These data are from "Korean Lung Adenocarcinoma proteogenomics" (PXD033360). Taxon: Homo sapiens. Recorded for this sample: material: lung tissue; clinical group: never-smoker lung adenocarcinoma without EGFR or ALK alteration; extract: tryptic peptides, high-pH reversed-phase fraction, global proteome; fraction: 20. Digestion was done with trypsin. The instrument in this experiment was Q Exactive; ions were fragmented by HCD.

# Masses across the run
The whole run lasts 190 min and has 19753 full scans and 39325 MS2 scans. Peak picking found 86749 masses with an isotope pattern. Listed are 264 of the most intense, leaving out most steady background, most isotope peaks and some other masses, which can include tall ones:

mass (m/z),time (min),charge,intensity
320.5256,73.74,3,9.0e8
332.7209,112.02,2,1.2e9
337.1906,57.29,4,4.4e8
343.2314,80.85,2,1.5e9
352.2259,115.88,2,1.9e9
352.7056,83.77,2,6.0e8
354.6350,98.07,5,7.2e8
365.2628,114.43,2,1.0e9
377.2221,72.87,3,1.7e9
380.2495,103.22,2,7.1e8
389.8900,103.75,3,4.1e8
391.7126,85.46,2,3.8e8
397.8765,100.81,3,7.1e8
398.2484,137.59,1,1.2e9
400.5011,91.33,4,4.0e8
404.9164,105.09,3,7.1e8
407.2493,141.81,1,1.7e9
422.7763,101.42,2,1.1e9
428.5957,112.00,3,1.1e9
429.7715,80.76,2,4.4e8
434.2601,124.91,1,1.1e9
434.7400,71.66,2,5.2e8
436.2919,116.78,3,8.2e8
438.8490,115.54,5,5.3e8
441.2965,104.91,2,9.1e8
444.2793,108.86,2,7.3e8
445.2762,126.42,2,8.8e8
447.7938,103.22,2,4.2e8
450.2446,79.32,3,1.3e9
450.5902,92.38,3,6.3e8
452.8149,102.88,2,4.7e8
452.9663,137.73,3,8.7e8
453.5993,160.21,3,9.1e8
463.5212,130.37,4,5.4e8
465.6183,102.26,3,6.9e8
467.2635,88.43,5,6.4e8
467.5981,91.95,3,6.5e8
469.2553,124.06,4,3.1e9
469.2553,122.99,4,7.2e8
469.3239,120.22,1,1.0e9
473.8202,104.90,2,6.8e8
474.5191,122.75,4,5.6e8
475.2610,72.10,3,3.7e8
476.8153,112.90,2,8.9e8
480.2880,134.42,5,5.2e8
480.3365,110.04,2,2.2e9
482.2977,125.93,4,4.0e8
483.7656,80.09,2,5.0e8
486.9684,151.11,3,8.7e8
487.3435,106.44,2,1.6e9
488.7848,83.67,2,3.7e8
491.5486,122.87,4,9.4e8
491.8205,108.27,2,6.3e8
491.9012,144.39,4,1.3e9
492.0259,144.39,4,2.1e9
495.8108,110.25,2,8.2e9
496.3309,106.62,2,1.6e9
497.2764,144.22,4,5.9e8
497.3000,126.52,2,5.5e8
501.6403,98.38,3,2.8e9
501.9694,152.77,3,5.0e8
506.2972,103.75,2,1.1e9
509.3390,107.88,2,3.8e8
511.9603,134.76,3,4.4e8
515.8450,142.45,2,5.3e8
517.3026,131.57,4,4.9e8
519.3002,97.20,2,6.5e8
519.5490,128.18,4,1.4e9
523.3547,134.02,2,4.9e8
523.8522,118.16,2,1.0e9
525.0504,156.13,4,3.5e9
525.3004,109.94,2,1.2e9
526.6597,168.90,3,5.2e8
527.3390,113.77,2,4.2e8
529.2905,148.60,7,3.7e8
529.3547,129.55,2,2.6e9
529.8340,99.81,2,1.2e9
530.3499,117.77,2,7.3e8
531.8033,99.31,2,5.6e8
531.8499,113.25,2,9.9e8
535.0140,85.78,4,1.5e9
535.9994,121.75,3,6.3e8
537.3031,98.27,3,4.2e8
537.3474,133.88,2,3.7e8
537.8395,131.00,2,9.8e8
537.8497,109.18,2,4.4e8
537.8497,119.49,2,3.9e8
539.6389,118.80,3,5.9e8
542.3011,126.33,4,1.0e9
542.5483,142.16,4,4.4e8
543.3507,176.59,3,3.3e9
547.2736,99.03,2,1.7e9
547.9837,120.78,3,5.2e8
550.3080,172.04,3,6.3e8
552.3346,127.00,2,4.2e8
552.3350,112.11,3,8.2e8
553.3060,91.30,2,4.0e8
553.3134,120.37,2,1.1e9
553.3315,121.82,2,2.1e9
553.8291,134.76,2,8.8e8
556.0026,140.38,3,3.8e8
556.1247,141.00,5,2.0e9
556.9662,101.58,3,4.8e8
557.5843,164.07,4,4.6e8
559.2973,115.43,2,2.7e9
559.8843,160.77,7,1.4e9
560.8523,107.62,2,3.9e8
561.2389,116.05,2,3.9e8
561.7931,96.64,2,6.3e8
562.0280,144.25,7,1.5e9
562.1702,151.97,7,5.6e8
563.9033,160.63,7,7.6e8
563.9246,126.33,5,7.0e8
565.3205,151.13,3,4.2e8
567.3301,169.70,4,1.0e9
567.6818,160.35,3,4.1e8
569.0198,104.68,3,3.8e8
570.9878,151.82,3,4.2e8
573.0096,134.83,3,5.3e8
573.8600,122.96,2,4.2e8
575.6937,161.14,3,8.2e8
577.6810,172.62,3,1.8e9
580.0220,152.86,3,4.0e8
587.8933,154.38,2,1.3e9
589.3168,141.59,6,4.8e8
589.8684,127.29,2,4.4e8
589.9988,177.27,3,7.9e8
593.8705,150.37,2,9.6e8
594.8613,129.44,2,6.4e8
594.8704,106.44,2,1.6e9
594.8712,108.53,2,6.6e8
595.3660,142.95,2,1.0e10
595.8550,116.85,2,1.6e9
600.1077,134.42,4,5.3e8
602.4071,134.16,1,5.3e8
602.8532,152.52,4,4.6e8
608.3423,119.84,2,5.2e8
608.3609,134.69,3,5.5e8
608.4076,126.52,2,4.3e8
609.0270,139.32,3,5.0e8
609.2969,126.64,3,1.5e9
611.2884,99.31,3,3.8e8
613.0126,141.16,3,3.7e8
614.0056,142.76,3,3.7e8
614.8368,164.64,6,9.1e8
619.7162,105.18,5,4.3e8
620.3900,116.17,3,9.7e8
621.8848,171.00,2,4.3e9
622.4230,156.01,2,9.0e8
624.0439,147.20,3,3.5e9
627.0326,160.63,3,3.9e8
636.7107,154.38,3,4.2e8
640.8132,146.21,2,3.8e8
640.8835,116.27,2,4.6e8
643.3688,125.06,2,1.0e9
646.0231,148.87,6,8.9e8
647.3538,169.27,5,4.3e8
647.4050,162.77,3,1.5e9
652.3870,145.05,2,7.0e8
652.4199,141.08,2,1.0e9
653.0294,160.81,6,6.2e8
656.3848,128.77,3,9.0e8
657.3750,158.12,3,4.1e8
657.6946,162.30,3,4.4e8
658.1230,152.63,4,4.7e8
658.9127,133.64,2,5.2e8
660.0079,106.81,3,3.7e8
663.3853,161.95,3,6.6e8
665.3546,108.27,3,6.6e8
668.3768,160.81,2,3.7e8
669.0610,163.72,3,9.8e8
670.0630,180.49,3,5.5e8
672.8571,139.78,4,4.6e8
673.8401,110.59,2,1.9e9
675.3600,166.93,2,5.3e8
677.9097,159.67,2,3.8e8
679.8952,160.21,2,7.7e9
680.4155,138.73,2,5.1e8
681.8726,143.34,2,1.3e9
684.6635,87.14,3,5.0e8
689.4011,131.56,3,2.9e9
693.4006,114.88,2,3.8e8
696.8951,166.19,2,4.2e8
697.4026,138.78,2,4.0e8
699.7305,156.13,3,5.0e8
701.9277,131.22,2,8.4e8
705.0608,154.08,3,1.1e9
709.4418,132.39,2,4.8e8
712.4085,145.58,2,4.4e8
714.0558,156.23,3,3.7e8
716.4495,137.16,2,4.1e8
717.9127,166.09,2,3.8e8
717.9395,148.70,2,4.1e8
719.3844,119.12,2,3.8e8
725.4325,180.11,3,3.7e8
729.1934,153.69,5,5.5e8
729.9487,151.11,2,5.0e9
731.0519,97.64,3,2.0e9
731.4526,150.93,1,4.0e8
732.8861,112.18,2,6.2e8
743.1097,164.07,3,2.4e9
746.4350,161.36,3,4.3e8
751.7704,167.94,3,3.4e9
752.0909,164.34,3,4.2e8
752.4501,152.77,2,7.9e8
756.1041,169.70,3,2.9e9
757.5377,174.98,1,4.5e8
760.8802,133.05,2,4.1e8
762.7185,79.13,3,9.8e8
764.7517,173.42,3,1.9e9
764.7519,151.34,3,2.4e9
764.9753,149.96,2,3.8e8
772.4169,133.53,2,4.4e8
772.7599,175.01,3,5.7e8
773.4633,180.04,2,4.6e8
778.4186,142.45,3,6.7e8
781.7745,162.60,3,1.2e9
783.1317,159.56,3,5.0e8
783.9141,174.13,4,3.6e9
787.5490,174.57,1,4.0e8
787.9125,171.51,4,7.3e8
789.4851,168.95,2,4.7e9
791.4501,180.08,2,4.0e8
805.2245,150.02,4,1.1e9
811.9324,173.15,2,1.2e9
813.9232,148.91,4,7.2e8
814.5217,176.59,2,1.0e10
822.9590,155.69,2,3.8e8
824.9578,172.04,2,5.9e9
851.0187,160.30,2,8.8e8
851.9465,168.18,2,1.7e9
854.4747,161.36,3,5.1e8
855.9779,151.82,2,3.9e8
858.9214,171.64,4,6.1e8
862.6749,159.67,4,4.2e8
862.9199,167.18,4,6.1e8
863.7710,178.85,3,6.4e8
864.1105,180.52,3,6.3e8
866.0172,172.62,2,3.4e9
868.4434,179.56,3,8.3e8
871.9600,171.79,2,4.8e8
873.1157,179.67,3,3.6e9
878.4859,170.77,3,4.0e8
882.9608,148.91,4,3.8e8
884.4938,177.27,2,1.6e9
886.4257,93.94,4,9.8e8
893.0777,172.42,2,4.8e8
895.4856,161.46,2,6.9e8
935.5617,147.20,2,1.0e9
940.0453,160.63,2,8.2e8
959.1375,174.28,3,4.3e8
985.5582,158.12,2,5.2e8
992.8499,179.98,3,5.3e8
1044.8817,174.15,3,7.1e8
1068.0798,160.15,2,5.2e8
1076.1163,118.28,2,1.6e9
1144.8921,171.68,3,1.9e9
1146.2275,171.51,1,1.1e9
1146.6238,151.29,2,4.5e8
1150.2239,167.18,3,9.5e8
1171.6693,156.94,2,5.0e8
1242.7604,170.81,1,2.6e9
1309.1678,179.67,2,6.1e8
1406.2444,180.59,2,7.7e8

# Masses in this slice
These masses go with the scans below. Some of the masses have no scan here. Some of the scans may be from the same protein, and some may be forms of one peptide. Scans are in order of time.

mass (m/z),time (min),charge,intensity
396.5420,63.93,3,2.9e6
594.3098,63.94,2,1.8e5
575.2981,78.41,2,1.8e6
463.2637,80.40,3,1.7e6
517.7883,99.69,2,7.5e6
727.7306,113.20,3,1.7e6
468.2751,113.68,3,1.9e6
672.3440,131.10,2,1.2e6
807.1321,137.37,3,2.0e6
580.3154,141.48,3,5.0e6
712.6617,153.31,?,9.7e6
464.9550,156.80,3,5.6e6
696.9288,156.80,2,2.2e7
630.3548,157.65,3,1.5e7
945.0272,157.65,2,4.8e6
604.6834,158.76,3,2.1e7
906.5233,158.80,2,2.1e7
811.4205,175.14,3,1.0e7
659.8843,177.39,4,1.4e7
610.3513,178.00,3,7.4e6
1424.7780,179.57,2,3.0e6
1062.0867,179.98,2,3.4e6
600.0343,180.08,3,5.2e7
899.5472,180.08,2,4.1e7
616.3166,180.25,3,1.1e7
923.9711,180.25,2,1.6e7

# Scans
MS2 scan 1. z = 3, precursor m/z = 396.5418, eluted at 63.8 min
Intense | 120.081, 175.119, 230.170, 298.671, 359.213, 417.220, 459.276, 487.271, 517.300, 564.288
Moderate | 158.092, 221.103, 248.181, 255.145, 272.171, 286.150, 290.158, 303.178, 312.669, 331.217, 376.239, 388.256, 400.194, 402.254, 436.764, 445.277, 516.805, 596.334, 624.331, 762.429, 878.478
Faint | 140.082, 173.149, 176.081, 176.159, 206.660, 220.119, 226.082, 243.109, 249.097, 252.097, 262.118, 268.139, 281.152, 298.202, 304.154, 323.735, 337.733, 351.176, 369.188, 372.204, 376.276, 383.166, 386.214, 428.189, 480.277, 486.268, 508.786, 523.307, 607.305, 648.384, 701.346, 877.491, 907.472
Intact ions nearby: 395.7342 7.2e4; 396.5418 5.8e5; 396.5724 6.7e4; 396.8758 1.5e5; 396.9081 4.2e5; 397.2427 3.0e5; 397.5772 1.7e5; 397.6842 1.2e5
Possible peptides:
#1 [TMT6plex]-EQHFNQR	99%
Source protein: Cap-specific mRNA (nucleoside-2'-O-)-methyltransferase 1 (CMTR1, Q8N1G2)
Marked peaks:
mz,ion
120.081,F immonium
158.092,y1-NH3
175.119,y1
230.170,tag ion
243.109,internal-NQ
262.118,internal-FN
286.150,y2-NH3
303.178,y2
304.154,b3-NH3++
312.669,b3++
331.217,a1
351.176,y5++
359.213,b1
400.194,y3-NH3
417.220,y3
459.276,a2
487.271,b2
564.288,y4
596.334,a3
607.305,b3-NH3
624.331,b3
701.346,y5

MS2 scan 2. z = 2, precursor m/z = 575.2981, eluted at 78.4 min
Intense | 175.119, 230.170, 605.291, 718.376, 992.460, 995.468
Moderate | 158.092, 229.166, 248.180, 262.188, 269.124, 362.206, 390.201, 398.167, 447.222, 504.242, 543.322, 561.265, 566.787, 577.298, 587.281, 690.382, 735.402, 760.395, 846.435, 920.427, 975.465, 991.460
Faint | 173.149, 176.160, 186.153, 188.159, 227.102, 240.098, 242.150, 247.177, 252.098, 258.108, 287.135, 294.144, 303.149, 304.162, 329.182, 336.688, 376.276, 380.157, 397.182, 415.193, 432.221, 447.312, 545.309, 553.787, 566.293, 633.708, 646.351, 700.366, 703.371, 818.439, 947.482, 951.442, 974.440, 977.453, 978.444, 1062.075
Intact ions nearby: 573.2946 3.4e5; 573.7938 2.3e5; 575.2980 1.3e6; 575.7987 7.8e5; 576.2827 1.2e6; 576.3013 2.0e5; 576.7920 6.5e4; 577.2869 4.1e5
Possible peptides:
#1 [TMT6plex]-C[Carbamidomethyl]GGTLQER	99%
Source protein: Splicing regulator SDE2 (SDE2, Q6IQ49)
Marked peaks:
mz,ion
158.092,y1-NH3
175.119,y1
230.170,tag ion
240.098,internal-QE-H2O
242.150,internal-LQ
258.108,internal-QE
287.135,y2-NH3
304.162,y2
329.182,internal-GGTL
362.206,a1
390.201,b1
415.193,y3-NH3
432.221,y3
447.222,b2
504.242,b3
545.309,y4
566.293,precursor-H2O++
566.787,precursor-NH3++
577.298,a4
587.281,b4-H2O
605.291,b4
646.351,y5
690.382,a5
700.366,b5-H2O
703.371,y6
718.376,b5
760.395,y7
818.439,a6
846.435,b6

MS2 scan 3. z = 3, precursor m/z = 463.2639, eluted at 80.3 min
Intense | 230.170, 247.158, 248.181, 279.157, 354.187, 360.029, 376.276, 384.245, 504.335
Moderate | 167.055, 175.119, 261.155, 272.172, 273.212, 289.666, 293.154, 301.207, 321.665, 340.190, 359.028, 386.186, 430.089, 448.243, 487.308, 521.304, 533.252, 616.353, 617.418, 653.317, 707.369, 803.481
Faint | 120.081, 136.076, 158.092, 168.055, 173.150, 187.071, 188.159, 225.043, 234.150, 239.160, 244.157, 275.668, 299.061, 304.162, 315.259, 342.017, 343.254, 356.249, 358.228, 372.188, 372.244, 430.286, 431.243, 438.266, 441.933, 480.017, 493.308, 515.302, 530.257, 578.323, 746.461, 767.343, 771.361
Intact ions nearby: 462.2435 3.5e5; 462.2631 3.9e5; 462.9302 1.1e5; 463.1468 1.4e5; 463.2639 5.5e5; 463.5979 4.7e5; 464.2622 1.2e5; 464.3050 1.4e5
Possible peptides:
#1 [TMT6plex]-AM[Oxidation]HGELQK[TMT6plex]	99%
Source protein: DNA-dependent protein kinase catalytic subunit (PRKDC, P78527)
Marked peaks:
mz,ion
230.170,tag ion
244.157,y2-NH3++
273.212,a1
293.154,b3++
301.207,b1
321.665,b4++
376.276,y1
384.245,b2-CH4SO
386.186,b5++
441.933,precursor-CH4SO+++
448.243,b2
487.308,y2-NH3
504.335,y2
521.304,b3-CH4SO
578.323,b4-CH4SO
617.418,y3
707.369,b5-CH4SO
746.461,y4
771.361,b5
803.481,y5

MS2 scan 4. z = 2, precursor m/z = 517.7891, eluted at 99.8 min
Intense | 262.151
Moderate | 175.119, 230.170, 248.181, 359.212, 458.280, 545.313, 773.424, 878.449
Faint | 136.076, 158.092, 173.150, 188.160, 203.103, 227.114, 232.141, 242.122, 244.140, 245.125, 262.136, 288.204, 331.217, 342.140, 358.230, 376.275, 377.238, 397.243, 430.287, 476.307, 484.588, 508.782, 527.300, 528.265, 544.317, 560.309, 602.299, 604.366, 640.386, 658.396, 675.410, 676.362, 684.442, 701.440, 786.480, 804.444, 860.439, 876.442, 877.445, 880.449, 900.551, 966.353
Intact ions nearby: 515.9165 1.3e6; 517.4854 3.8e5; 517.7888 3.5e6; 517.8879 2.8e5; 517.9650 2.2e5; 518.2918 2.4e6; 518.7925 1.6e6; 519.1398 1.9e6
Possible peptides:
#1 [TMT6plex]-EVSLDSR	90%
Source protein: Regulator of G-protein signaling 17 (RGS17, Q9UGC6) (or a close relative)
Marked peaks:
mz,ion
158.092,y1-NH3
175.119,y1
230.170,tag ion
244.140,y2-H2O
245.125,y2-NH3
262.151,y2
331.217,a1
359.212,b1
430.287,a2
458.280,b2
508.782,precursor-H2O++
527.300,b3-H2O
545.313,b3
640.386,b4-H2O
658.396,b4
676.362,y6
773.424,b5

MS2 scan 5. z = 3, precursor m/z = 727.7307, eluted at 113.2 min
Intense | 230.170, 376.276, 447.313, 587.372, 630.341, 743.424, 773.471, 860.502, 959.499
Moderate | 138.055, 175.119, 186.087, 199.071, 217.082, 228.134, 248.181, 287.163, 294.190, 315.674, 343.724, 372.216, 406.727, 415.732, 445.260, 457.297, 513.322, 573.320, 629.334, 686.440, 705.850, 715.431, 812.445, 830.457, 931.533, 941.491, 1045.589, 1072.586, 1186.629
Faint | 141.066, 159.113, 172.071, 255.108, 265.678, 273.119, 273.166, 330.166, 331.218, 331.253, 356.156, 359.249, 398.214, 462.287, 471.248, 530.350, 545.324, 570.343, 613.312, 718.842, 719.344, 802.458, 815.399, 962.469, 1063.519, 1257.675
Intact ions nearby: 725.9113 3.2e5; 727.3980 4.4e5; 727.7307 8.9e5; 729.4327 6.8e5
Possible peptides:
#1 [TMT6plex]-TNQGISELNASSVGM[Oxidation]AK[TMT6plex]	90%
Source protein: Phosphorylase b kinase regulatory subunit alpha, skeletal muscle isoform (PHKA1, P46020)
Marked peaks:
mz,ion
186.087,internal-QG
199.071,internal-SE-H2O
217.082,internal-SE
228.134,internal-LN
230.170,tag ion
255.108,internal-NAS-H2O
273.119,internal-NAS
330.166,internal-ISE
331.218,b1
359.249,y1-NH3
376.276,y1
445.260,b2
447.313,y2
530.350,y3-CH4SO
545.324,a3
573.320,b3
587.372,y4-CH4SO
613.312,b4-NH3
630.341,b4
686.440,y5-CH4SO
715.431,a5
743.424,b5
773.471,y6-CH4SO
802.458,a6
812.445,b6-H2O
830.457,b6
860.502,y7-CH4SO
941.491,b7-H2O
959.499,b7
1045.589,y9-CH4SO
1072.586,b8
1186.629,b9
1257.675,b10

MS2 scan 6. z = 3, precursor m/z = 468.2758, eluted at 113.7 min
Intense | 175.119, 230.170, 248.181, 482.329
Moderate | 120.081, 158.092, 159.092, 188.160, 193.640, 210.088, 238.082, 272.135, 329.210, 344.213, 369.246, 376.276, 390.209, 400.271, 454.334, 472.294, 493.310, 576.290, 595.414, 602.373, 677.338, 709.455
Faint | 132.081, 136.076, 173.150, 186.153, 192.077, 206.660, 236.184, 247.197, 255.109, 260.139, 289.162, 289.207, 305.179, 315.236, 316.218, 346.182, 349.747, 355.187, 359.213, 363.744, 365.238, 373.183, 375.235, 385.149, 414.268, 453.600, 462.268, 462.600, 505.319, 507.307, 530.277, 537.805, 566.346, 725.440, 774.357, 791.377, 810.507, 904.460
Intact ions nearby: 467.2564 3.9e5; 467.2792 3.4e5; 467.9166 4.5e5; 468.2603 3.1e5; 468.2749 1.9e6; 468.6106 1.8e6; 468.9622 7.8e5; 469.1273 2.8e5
Possible peptides:
#1 [TMT6plex]-RLLNTWTNR	99%
Source protein: DNA-dependent protein kinase catalytic subunit (PRKDC, P78527)
Marked peaks:
mz,ion
158.092,y1-NH3
159.092,W immonium
175.119,y1
193.640,b1++
230.170,tag ion
272.135,y2-NH3
289.162,y2
363.744,b4++
373.183,y3-NH3
390.209,y3
414.268,b5++
462.268,precursor-H2O+++
462.600,precursor-NH3+++
482.329,b2-NH3
507.307,b6++
576.290,y4
595.414,b3-NH3
677.338,y5
709.455,b4-NH3
774.357,y6-NH3
791.377,y6
810.507,b5-NH3
904.460,y7

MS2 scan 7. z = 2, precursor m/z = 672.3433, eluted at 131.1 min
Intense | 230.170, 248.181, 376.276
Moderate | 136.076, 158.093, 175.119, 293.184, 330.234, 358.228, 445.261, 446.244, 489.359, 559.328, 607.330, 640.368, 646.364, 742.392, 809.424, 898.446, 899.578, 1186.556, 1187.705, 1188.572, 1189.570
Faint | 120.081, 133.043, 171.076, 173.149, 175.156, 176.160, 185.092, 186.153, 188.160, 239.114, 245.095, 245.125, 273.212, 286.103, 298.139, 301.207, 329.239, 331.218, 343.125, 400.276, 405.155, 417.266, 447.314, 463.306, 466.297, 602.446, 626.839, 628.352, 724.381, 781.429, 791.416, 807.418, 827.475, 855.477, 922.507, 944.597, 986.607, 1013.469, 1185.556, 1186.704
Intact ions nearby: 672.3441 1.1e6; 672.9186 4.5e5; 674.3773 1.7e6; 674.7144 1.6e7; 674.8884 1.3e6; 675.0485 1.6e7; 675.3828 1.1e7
Possible peptides:
#1 [TMT6plex]-TDLSYLC[Carbamidomethyl]SR	99%
Source protein: Phosphorylase b kinase regulatory subunit alpha, skeletal muscle isoform (PHKA1, P46020)
Marked peaks:
mz,ion
133.043,C(cam) immonium
136.076,Y immonium
158.093,y1-NH3
175.119,y1
230.170,tag ion
245.125,y2-NH3
331.218,b1
405.155,y3-NH3
446.244,b2
559.328,b3
628.352,b4-H2O
646.364,b4
781.429,a5
791.416,b5-H2O
809.424,b5
898.446,y7
922.507,b6
1013.469,y8

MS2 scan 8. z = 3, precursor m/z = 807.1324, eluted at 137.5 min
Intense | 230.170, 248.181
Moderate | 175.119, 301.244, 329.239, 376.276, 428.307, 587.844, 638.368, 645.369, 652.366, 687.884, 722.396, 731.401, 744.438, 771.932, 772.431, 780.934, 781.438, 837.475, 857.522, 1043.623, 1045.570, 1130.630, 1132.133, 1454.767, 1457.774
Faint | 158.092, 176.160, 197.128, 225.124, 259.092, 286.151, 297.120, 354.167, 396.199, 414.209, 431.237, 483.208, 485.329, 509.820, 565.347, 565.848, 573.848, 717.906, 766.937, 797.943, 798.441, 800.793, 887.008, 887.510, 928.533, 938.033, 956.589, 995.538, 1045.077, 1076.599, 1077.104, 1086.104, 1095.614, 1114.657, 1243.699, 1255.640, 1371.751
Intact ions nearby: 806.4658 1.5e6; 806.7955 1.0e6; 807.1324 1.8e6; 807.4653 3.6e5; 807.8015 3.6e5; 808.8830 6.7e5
Possible peptides: not identified

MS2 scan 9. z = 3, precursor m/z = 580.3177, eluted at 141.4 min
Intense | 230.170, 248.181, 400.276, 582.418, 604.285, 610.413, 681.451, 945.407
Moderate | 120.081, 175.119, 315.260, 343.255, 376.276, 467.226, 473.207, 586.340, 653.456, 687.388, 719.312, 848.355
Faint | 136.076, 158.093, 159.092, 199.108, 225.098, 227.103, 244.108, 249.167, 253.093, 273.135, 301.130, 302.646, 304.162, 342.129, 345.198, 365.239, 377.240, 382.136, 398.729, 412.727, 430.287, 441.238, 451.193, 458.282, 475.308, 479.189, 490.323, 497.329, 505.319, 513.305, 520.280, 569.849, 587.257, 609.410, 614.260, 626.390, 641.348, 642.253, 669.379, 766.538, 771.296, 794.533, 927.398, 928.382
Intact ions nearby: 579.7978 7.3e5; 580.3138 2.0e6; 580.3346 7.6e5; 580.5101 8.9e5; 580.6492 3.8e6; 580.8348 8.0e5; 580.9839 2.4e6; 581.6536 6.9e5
Possible peptides:
#1 [TMT6plex]-LGPLALPEDHYER	99%
Source protein: Isoform 2 of Protocadherin-1 (PCDH1, Q08174-2)
Marked peaks:
mz,ion
136.076,Y immonium
158.093,y1-NH3
175.119,y1
199.108,internal-PE-CO
225.098,internal-DH-CO
227.103,internal-PE
230.170,tag ion
253.093,internal-DH
273.135,internal-HY-CO
301.130,internal-HY
302.646,y4++
304.162,y2
315.260,a1
342.129,internal-PED
343.255,b1
382.136,internal-EDH
400.276,b2
467.226,y3
473.207,y7++
479.189,internal-PEDH
497.329,b3
582.418,a4
587.257,y4-NH3
604.285,y4
610.413,b4
642.253,internal-PEDHY
653.456,a5
681.451,b5
719.312,y5
766.538,a6
771.296,internal-PEDHYE
794.533,b6
848.355,y6
927.398,y7-H2O
928.382,y7-NH3
945.407,y7

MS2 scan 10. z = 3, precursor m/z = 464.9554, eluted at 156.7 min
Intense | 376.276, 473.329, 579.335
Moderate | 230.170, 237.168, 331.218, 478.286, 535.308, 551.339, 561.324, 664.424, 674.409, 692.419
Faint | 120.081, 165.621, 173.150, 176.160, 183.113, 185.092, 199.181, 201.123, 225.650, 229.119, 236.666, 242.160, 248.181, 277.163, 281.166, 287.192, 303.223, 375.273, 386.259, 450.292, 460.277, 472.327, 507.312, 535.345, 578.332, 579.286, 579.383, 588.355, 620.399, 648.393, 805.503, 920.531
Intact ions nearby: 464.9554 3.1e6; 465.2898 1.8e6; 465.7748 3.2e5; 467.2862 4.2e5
Possible peptides:
#1 [TMT6plex]-TFTLLDPK[TMT6plex]	99%
Source protein: N-acetylmuramoyl-L-alanine amidase (PGLYRP2, Q96PD5)
Marked peaks:
mz,ion
120.081,F immonium
201.123,internal-LD-CO
229.119,internal-LD
230.170,tag ion
237.168,y2++
303.223,a1
331.218,b1
376.276,y1
450.292,a2
460.277,b2-H2O
473.329,y2
478.286,b2
551.339,a3
561.324,b3-H2O
579.335,b3
588.355,y3
664.424,a4
674.409,b4-H2O
692.419,b4
805.503,b5
920.531,b6

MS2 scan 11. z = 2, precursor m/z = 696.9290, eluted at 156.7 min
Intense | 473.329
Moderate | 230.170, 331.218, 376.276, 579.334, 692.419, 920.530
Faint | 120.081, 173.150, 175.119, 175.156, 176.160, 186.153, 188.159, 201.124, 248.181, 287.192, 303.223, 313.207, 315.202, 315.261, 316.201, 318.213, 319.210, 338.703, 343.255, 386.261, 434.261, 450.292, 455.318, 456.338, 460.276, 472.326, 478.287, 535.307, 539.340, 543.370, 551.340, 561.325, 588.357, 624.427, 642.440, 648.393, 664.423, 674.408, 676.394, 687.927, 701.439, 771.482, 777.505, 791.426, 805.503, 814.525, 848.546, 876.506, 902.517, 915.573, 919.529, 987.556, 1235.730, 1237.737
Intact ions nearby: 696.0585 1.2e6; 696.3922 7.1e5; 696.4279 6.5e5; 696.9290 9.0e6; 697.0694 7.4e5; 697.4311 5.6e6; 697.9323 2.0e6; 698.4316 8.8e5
Same neutral mass as scan 10, at another charge and at about the same time. Shared peaks include scan 10's b2, b3, b4, b5, b6, y1, y2 and y3.
Possible peptides:
#1 [TMT6plex]-TFTLLDPK[TMT6plex]	99%
Source protein: N-acetylmuramoyl-L-alanine amidase (PGLYRP2, Q96PD5)
Marked peaks:
mz,ion
120.081,F immonium
230.170,tag ion
303.223,a1
331.218,b1
376.276,y1
450.292,a2
455.318,y2-H2O
460.276,b2-H2O
473.329,y2
478.287,b2
551.340,a3
561.325,b3-H2O
579.334,b3
588.357,y3
664.423,a4
674.408,b4-H2O
687.927,precursor-H2O++
692.419,b4
701.439,y4
777.505,a5
805.503,b5
814.525,y5
902.517,b6-H2O
915.573,y6
920.530,b6

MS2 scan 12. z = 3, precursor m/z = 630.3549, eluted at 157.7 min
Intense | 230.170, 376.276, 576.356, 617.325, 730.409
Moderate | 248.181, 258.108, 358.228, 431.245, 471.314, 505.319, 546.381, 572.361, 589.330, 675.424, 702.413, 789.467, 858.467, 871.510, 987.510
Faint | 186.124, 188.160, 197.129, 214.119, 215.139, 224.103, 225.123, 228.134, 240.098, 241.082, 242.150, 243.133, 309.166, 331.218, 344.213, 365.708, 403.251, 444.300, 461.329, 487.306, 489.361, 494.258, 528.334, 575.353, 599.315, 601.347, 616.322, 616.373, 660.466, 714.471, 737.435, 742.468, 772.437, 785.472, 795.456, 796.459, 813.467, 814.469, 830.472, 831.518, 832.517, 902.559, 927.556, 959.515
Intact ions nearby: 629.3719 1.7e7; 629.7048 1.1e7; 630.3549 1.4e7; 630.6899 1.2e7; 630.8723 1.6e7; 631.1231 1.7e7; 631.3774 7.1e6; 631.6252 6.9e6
Possible peptides:
#1 [TMT6plex]-GGSWIQEINVAEK[TMT6plex]	99%
Source protein: DNA-dependent protein kinase catalytic subunit (PRKDC, P78527)
Marked peaks:
mz,ion
186.124,internal-NV-CO
214.119,internal-NV
215.139,internal-EI-CO
225.123,internal-EI-H2O
228.134,internal-IN
230.170,tag ion
240.098,internal-QE-H2O
242.150,internal-IQ
243.133,internal-EI
258.108,internal-QE
344.213,b2
376.276,y1
403.251,a3
431.245,b3
487.306,y2-H2O
505.319,y2
576.356,y3
589.330,a4
599.315,b4-H2O
617.325,b4
675.424,y4
702.413,a5
730.409,b5
772.437,y5-NH3
789.467,y5
830.472,a6
858.467,b6
902.559,y6
959.515,a7
987.510,b7

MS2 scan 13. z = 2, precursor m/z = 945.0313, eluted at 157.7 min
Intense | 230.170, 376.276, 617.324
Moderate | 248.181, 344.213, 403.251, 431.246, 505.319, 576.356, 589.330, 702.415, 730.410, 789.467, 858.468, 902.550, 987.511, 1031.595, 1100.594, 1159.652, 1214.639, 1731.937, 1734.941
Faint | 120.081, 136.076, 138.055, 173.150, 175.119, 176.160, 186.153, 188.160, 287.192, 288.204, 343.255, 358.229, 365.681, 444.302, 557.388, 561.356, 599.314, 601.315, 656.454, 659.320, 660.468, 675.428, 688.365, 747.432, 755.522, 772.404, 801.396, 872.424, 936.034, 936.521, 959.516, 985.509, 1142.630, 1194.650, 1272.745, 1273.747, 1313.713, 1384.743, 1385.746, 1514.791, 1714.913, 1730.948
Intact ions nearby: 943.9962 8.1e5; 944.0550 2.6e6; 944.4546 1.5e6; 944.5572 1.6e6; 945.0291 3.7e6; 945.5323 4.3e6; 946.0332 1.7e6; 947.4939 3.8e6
Same neutral mass as scan 12, in a different charge state and at about the same time. The peaks in common include that scan's b6, b7, y1, y2, y3, y4, y5 and y6.
Possible peptides:
#1 [TMT6plex]-GGSWIQEINVAEK[TMT6plex]	99%
Source protein: DNA-dependent protein kinase catalytic subunit (PRKDC, P78527)
Marked peaks:
mz,ion
230.170,tag ion
287.192,b1
344.213,b2
376.276,y1
403.251,a3
431.246,b3
505.319,y2
576.356,y3
589.330,a4
599.314,b4-H2O
617.324,b4
675.428,y4
702.415,a5
730.410,b5
789.467,y5
858.468,b6
902.550,y6
936.034,precursor-H2O++
936.521,precursor-NH3++
959.516,a7
987.511,b7
1031.595,y7
1100.594,b8
1142.630,y8-NH3
1159.652,y8
1214.639,b9
1272.745,y9
1273.747,y9 isotope
1313.713,b10
1384.743,b11

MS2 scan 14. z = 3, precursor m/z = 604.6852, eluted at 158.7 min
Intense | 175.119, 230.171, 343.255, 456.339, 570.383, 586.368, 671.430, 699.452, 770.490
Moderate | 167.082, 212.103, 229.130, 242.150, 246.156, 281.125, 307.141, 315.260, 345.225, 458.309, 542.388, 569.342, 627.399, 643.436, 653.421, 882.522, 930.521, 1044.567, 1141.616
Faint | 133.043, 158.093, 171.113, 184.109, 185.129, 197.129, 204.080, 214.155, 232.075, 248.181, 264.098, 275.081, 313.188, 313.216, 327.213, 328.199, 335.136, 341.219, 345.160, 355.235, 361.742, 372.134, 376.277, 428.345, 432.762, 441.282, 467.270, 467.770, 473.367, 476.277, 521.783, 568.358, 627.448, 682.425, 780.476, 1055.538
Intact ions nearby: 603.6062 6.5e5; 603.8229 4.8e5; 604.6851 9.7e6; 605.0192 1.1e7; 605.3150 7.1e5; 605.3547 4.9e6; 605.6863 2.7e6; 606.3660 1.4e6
Possible peptides:
#1 [TMT6plex]-ILNTPNC[Carbamidomethyl]ALQIVAR	99%
Source protein: Stromal cell-derived factor 1 (CXCL12, P48061)
Marked peaks:
mz,ion
133.043,C(cam) immonium
158.093,y1-NH3
171.113,internal-VA
175.119,y1
184.109,internal-PN-CO
185.129,internal-AL
204.080,internal-C[Carbamidomethyl]A-CO
212.103,internal-PN
214.155,internal-LQ-CO
229.130,y2-NH3
230.171,tag ion
232.075,internal-C[Carbamidomethyl]A
242.150,internal-LQ
246.156,y2
275.081,internal-NC[Carbamidomethyl]
313.188,internal-ALQ
315.260,a1
327.213,y3-H2O
328.199,y3-NH3
341.219,internal-QIV
343.255,b1
345.160,internal-C[Carbamidomethyl]AL
345.225,y3
355.235,internal-LQI
372.134,internal-PNC[Carbamidomethyl]
428.345,a2
441.282,y4-NH3
456.339,b2
458.309,y4
542.388,a3
569.342,y5-NH3
570.383,b3
586.368,y5
643.436,a4
653.421,b4-H2O
671.430,b4
682.425,y6-NH3
699.452,y6
770.490,y7
882.522,b6
930.521,y8
1044.567,y9
1141.616,y10

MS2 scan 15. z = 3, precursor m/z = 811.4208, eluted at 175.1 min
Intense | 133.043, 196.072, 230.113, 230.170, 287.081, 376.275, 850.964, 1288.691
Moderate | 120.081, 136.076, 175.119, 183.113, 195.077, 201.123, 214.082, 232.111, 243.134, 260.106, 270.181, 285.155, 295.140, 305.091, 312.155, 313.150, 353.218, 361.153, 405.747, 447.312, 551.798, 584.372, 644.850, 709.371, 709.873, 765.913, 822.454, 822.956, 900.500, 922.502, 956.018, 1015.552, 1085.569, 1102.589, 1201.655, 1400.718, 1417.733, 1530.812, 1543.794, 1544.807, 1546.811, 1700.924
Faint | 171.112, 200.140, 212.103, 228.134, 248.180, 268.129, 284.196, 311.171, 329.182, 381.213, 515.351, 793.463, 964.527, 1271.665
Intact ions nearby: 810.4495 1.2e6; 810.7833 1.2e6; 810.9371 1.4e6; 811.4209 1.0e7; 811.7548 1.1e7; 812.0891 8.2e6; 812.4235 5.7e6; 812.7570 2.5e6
Possible peptides:
#1 GSC[Carbamidomethyl]VTQVGLLESVYEMFRK[TMT6plex]	99%
Source protein: DNA-dependent protein kinase catalytic subunit (PRKDC, P78527)
Marked peaks:
mz,ion
120.081,F immonium
133.043,C(cam) immonium
136.076,Y immonium
171.112,internal-GL
183.113,internal-VT-H2O
200.140,internal-QV-CO
201.123,internal-VT
212.103,internal-TQ-H2O
228.134,internal-QV
230.113,internal-TQ
230.170,tag ion
232.111,internal-C[Carbamidomethyl]V-CO
243.134,internal-LE
260.106,internal-C[Carbamidomethyl]V
270.181,internal-VGL
284.196,internal-GLL
285.155,internal-QVG
287.081,b3-H2O
305.091,b3
311.171,internal-VTQ-H2O
329.182,internal-VTQ
361.153,internal-C[Carbamidomethyl]VT
376.275,y1
405.747,y4++
515.351,y2-NH3
551.798,y6++
644.850,y8++
709.371,y9++
709.873,y9++ isotope
765.913,y10++
793.463,y4-NH3
822.454,y11++
822.956,y11++ isotope
850.964,y12++
900.500,y13++
922.502,y5-NH3
956.018,y14-NH3++
964.527,y14++
1085.569,y6-NH3
1102.589,y6
1201.655,y7
1271.665,y8-NH3
1288.691,y8
1400.718,y9-NH3
1417.733,y9
1530.812,y10
1700.924,y12

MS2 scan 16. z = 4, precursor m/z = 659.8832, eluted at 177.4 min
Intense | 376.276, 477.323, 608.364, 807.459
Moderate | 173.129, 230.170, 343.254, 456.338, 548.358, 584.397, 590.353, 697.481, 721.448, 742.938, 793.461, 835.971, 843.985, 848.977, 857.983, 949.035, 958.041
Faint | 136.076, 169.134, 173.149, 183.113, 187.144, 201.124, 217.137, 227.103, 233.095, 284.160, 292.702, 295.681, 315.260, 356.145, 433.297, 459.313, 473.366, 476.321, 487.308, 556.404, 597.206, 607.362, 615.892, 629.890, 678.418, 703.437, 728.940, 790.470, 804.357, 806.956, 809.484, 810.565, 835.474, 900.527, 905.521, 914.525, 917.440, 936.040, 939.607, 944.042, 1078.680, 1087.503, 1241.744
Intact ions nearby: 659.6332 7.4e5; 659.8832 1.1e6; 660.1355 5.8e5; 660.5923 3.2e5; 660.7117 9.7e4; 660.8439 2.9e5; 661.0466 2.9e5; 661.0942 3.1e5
Possible peptides:
#1 [TMT6plex]-LLQIIERYPEETLSLMTK[TMT6plex] as its M+1 isotope	99%
Source protein: DNA-dependent protein kinase catalytic subunit (PRKDC, P78527)
Marked peaks:
mz,ion
136.076,Y immonium
173.129,internal-LS-CO
183.113,internal-LS-H2O
201.124,internal-LS
227.103,internal-PE
230.170,tag ion
233.095,internal-MT
295.681,y3-H2O++
315.260,a1
343.254,b1
356.145,internal-PEE
376.276,y1
456.338,b2
459.313,y2-H2O
477.323,y2
548.358,b7++
556.404,a3
584.397,b3
590.353,y3-H2O
608.364,y3
629.890,b8++
678.418,b9++
697.481,b4
703.437,y4-H2O
721.448,y4
742.938,b10++
790.470,y5-H2O
807.459,b11++
810.565,b5
857.983,b12++
905.521,b13-H2O++
914.525,b13++
939.607,b6
949.035,b14-H2O++
958.041,b14++
1078.680,b7-NH3
1241.744,b8-NH3

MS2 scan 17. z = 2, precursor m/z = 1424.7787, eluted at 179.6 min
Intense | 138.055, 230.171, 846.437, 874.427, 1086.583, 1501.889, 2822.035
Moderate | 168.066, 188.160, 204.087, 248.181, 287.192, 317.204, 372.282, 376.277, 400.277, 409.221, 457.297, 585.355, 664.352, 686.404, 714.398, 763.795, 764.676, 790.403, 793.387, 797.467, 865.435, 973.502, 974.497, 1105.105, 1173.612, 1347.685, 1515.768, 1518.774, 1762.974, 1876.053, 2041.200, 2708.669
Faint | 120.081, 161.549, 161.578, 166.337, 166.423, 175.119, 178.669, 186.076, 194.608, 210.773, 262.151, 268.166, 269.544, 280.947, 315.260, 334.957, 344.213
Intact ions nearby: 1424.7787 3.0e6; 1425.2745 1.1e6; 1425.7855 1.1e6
Possible peptides:
#1 [TMT6plex]-GLGQEC[Carbamidomethyl]VLSSSPAVLALQTSLVFSR	99%
Source protein: DNA-dependent protein kinase catalytic subunit (PRKDC, P78527)
Marked peaks:
mz,ion
120.081,F immonium
175.119,y1
230.171,tag ion
262.151,y2
268.166,internal-PAV
287.192,b1
372.282,a2
400.277,b2
409.221,y3
457.297,b3
585.355,b4
686.404,a5
714.398,b5
846.437,a6
874.427,b6
973.502,b7
974.497,b7 isotope
1086.583,b8
1173.612,b9
1347.685,b11
1515.768,b13
1762.974,y17
1876.053,y18

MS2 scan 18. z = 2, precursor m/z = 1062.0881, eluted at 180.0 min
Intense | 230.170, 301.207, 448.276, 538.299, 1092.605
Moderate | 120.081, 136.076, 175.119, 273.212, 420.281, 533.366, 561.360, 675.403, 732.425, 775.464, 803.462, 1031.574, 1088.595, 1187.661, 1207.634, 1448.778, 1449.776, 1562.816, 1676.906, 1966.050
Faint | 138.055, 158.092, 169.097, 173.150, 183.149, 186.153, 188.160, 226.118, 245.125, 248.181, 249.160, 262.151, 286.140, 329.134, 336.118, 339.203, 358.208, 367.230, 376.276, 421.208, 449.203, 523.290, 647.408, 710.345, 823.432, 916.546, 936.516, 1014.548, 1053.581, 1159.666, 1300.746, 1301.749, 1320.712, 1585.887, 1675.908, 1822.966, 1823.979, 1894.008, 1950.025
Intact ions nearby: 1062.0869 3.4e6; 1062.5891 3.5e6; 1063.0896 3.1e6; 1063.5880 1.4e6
Possible peptides:
#1 [TMT6plex]-AFLNGALDGVILGDYLSR	99%
Source protein: N-acetylmuramoyl-L-alanine amidase (PGLYRP2, Q96PD5)
Marked peaks:
mz,ion
120.081,F immonium
136.076,Y immonium
158.092,y1-NH3
175.119,y1
230.170,tag ion
245.125,y2-NH3
262.151,y2
273.212,a1
286.140,internal-LDG
301.207,b1
336.118,internal-GDY
358.208,y3-NH3
420.281,a2
448.276,b2
449.203,internal-LGDY
533.366,a3
538.299,y4
561.360,b3
647.408,a4
675.403,b4
710.345,y6
732.425,b5
775.464,a6
803.462,b6
823.432,y7
916.546,b7
936.516,y8
1014.548,b8-NH3
1031.574,b8
1053.581,precursor-NH3++
1088.595,b9
1092.605,y10
1159.666,a10
1187.661,b10
1207.634,y11
1300.746,b11
1301.749,b11 isotope
1320.712,y12
1448.778,y14
1449.776,y14 isotope
1562.816,y15
1585.887,b14
1675.908,y16
1676.906,y16 isotope
1822.966,y17
1823.979,y17 isotope

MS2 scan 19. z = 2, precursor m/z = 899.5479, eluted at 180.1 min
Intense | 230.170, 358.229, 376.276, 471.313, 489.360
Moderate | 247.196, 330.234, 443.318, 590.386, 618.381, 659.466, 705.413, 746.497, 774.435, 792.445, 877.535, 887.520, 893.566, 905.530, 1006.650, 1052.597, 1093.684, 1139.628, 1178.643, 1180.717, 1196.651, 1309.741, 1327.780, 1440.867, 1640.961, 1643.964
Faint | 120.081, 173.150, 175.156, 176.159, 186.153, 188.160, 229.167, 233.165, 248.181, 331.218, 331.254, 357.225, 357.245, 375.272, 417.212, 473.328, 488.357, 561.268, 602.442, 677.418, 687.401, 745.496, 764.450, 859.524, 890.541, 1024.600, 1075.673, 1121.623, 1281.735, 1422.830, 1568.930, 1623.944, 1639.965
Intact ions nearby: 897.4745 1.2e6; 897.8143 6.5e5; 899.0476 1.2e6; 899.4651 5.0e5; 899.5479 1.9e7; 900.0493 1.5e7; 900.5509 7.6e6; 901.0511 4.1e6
Possible peptides:
#1 [TMT6plex]-QLFSSLFSGILK[TMT6plex]	99%
Source protein: DNA-dependent protein kinase catalytic subunit (PRKDC, P78527)
Marked peaks:
mz,ion
120.081,F immonium
230.170,tag ion
330.234,a1
358.229,b1
376.276,y1
443.318,a2
471.313,b2
489.360,y2
590.386,a3
602.442,y3
618.381,b3
659.466,y4
677.418,a4
687.401,b4-H2O
705.413,b4
746.497,y5
764.450,a5
774.435,b5-H2O
792.445,b5
877.535,a6
887.520,b6-H2O
890.541,precursor-H2O++
893.566,y6
905.530,b6
1006.650,y7
1024.600,a7
1052.597,b7
1075.673,y8-H2O
1093.684,y8
1121.623,b8-H2O
1139.628,b8
1178.643,b9-H2O
1180.717,y9
1196.651,b9
1281.735,a10
1309.741,b10
1327.780,y10
1422.830,b11
1440.867,y11

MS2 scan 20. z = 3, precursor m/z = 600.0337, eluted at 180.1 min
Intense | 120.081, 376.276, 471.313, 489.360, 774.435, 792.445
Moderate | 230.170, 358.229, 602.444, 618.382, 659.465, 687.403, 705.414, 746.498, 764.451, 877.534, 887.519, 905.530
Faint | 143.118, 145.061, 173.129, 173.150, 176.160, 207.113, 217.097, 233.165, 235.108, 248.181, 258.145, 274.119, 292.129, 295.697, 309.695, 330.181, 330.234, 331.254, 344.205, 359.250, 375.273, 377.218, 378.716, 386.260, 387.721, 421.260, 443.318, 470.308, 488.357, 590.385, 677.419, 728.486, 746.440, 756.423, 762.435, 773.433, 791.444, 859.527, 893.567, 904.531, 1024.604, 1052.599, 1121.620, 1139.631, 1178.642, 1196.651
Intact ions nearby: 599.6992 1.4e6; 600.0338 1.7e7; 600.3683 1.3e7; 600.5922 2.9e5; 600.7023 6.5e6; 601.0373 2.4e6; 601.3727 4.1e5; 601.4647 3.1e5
Same neutral mass as scan 19, in a different charge state and at about the same time. Recurring here: that scan's b8, b9, y1, y2, y3, y4, y5 and y6.
Possible peptides:
#1 [TMT6plex]-QLFSSLFSGILK[TMT6plex]	99%
Source protein: DNA-dependent protein kinase catalytic subunit (PRKDC, P78527)
Marked peaks:
mz,ion
120.081,F immonium
145.061,internal-SG
207.113,internal-FS-CO
217.097,internal-FS-H2O
230.170,tag ion
235.108,internal-FS
258.145,internal-SGI
274.119,internal-FSG-H2O
292.129,internal-FSG
330.234,y4++
358.229,b1
359.250,y1-NH3
376.276,y1
443.318,a2
471.313,b2
489.360,y2
590.385,a3
602.444,y3
618.382,b3
659.465,y4
677.419,a4
687.403,b4-H2O
705.414,b4
728.486,y5-H2O
746.498,y5
764.451,a5
774.435,b5-H2O
792.445,b5
877.534,a6
887.519,b6-H2O
893.567,y6
905.530,b6
1024.604,a7
1052.599,b7
1121.620,b8-H2O
1139.631,b8
1178.642,b9-H2O
1196.651,b9

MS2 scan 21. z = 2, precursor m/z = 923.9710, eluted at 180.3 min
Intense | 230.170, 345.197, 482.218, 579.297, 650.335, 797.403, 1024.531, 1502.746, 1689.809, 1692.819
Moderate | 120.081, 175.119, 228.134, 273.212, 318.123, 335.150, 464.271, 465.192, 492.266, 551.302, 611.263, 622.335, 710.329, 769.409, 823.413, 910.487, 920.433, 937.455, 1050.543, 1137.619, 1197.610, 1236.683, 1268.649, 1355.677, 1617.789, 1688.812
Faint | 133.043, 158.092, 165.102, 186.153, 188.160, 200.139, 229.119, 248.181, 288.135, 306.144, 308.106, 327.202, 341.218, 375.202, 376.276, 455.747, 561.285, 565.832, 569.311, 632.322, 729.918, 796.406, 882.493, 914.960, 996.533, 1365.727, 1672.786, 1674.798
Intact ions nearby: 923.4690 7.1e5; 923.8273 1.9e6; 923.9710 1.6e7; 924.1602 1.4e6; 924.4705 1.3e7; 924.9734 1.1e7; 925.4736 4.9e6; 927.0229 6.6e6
Possible peptides:
#1 [TMT6plex]-DFSAFINLVEFC[Carbamidomethyl]R	99%
Source protein: DNA-dependent protein kinase catalytic subunit (PRKDC, P78527)
Marked peaks:
mz,ion
120.081,F immonium
133.043,C(cam) immonium
158.092,y1-NH3
175.119,y1
200.139,internal-IN-CO
228.134,internal-IN
229.119,internal-VE
230.170,tag ion
288.135,internal-FSA-H2O
306.144,internal-FSA
308.106,internal-FC[Carbamidomethyl]
318.123,y2-NH3
327.202,internal-NLV
335.150,y2
341.218,internal-INL
345.197,b1
375.202,internal-FIN
464.271,a2
465.192,y3-NH3
482.218,y3
492.266,b2
551.302,a3
561.285,b3-H2O
579.297,b3
611.263,y4
632.322,b4-H2O
650.335,b4
710.329,y5
769.409,a5
797.403,b5
823.413,y6
882.493,a6
910.487,b6
914.960,precursor-H2O++
920.433,y7-NH3
937.455,y7
996.533,a7
1024.531,b7
1050.543,y8
1137.619,b8
1197.610,y9
1236.683,b9
1268.649,y10
1355.677,y11
1365.727,b10
1502.746,y12

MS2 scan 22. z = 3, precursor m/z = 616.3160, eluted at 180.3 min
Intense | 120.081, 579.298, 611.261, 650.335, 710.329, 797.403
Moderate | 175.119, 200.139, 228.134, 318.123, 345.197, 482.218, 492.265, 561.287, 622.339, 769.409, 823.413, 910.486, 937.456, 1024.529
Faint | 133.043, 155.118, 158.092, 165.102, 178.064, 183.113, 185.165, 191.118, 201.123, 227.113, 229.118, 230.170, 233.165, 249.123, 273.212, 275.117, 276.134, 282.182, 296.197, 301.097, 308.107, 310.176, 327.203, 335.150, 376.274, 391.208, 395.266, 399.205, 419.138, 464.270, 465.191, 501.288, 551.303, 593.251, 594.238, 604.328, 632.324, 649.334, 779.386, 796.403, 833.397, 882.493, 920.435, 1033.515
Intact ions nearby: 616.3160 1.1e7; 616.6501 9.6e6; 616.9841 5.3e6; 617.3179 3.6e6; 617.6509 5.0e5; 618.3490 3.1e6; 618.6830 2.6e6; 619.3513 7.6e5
The same neutral mass as scan 21, in a different charge state and at about the same time. Shared peaks include that scan's b7, y1, y2, y3, y4, y5, y6 and y7.
Possible peptides:
#1 [TMT6plex]-DFSAFINLVEFC[Carbamidomethyl]R	99%
Source protein: DNA-dependent protein kinase catalytic subunit (PRKDC, P78527)
Marked peaks:
mz,ion
120.081,F immonium
133.043,C(cam) immonium
158.092,y1-NH3
175.119,y1
200.139,internal-IN-CO
201.123,internal-VE-CO
228.134,internal-IN
229.118,internal-VE
230.170,tag ion
308.107,internal-FC[Carbamidomethyl]
318.123,y2-NH3
327.203,internal-NLV
335.150,y2
345.197,b1
464.270,a2
465.191,y3-NH3
482.218,y3
492.265,b2
551.303,a3
561.287,b3-H2O
579.298,b3
593.251,y4-H2O
594.238,y4-NH3
611.261,y4
622.339,a4
632.324,b4-H2O
650.335,b4
710.329,y5
769.409,a5
779.386,b5-H2O
797.403,b5
823.413,y6
882.493,a6
910.486,b6
920.435,y7-NH3
937.456,y7
1024.529,b7
1033.515,y8-NH3

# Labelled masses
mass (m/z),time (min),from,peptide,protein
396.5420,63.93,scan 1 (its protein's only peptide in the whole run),[TMT6plex]-EQHFNQR,CMTR1 (rests on one peptide)
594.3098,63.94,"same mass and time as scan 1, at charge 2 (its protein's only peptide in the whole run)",[TMT6plex]-EQHFNQR,CMTR1 (rests on one peptide)
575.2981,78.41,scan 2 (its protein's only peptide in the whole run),[TMT6plex]-C[Carbamidomethyl]GGTLQER,SDE2 (rests on one peptide)
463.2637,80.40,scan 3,[TMT6plex]-AM[Oxidation]HGELQK[TMT6plex],PRKDC
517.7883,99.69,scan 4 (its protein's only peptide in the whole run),[TMT6plex]-EVSLDSR,RGS17 (or a close relative) (rests on one peptide)
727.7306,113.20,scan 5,[TMT6plex]-TNQGISELNASSVGM[Oxidation]AK[TMT6plex],PHKA1
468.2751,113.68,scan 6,[TMT6plex]-RLLNTWTNR,PRKDC
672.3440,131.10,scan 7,[TMT6plex]-TDLSYLC[Carbamidomethyl]SR,PHKA1
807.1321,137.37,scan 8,unlabelled,-
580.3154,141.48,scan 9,[TMT6plex]-LGPLALPEDHYER,PCDH1
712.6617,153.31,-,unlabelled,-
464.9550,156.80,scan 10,[TMT6plex]-TFTLLDPK[TMT6plex],PGLYRP2
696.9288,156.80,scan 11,[TMT6plex]-TFTLLDPK[TMT6plex],PGLYRP2
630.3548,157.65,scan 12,[TMT6plex]-GGSWIQEINVAEK[TMT6plex],PRKDC
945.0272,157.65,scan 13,[TMT6plex]-GGSWIQEINVAEK[TMT6plex],PRKDC
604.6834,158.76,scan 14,[TMT6plex]-ILNTPNC[Carbamidomethyl]ALQIVAR,CXCL12
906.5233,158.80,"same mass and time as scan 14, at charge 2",[TMT6plex]-ILNTPNC[Carbamidomethyl]ALQIVAR,CXCL12
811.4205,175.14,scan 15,GSC[Carbamidomethyl]VTQVGLLESVYEMFRK[TMT6plex],PRKDC
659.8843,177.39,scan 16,[TMT6plex]-LLQIIERYPEETLSLMTK[TMT6plex] as its M+1 isotope,PRKDC
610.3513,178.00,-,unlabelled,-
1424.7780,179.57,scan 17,[TMT6plex]-GLGQEC[Carbamidomethyl]VLSSSPAVLALQTSLVFSR,PRKDC
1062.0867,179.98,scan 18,[TMT6plex]-AFLNGALDGVILGDYLSR,PGLYRP2
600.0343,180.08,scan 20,[TMT6plex]-QLFSSLFSGILK[TMT6plex],PRKDC
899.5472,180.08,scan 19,[TMT6plex]-QLFSSLFSGILK[TMT6plex],PRKDC
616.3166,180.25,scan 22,[TMT6plex]-DFSAFINLVEFC[Carbamidomethyl]R,PRKDC
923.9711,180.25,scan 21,[TMT6plex]-DFSAFINLVEFC[Carbamidomethyl]R,PRKDC

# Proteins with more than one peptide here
- Scans 3, 6, 12, 13, 15, 16, 17, 19, 20, 21 and 22: 8 peptides of DNA-dependent protein kinase catalytic subunit (PRKDC, P78527). These scans cover residues 37-61, 619-631, 1789-1807, 2807-2818, 3068-3075, 3159-3167, 3468-3485 and 4024-4036 of its 4128 residues.
- Scans 5 and 7: 2 peptides of Phosphorylase b kinase regulatory subunit alpha, skeletal muscle isoform (PHKA1, P46020). These scans cover residues 190-206 and 545-553 of its 1223 residues.
- Scans 10, 11 and 18: 2 peptides of N-acetylmuramoyl-L-alanine amidase (PGLYRP2, Q96PD5). These scans cover residues 257-264 and 271-288 of its 576 residues.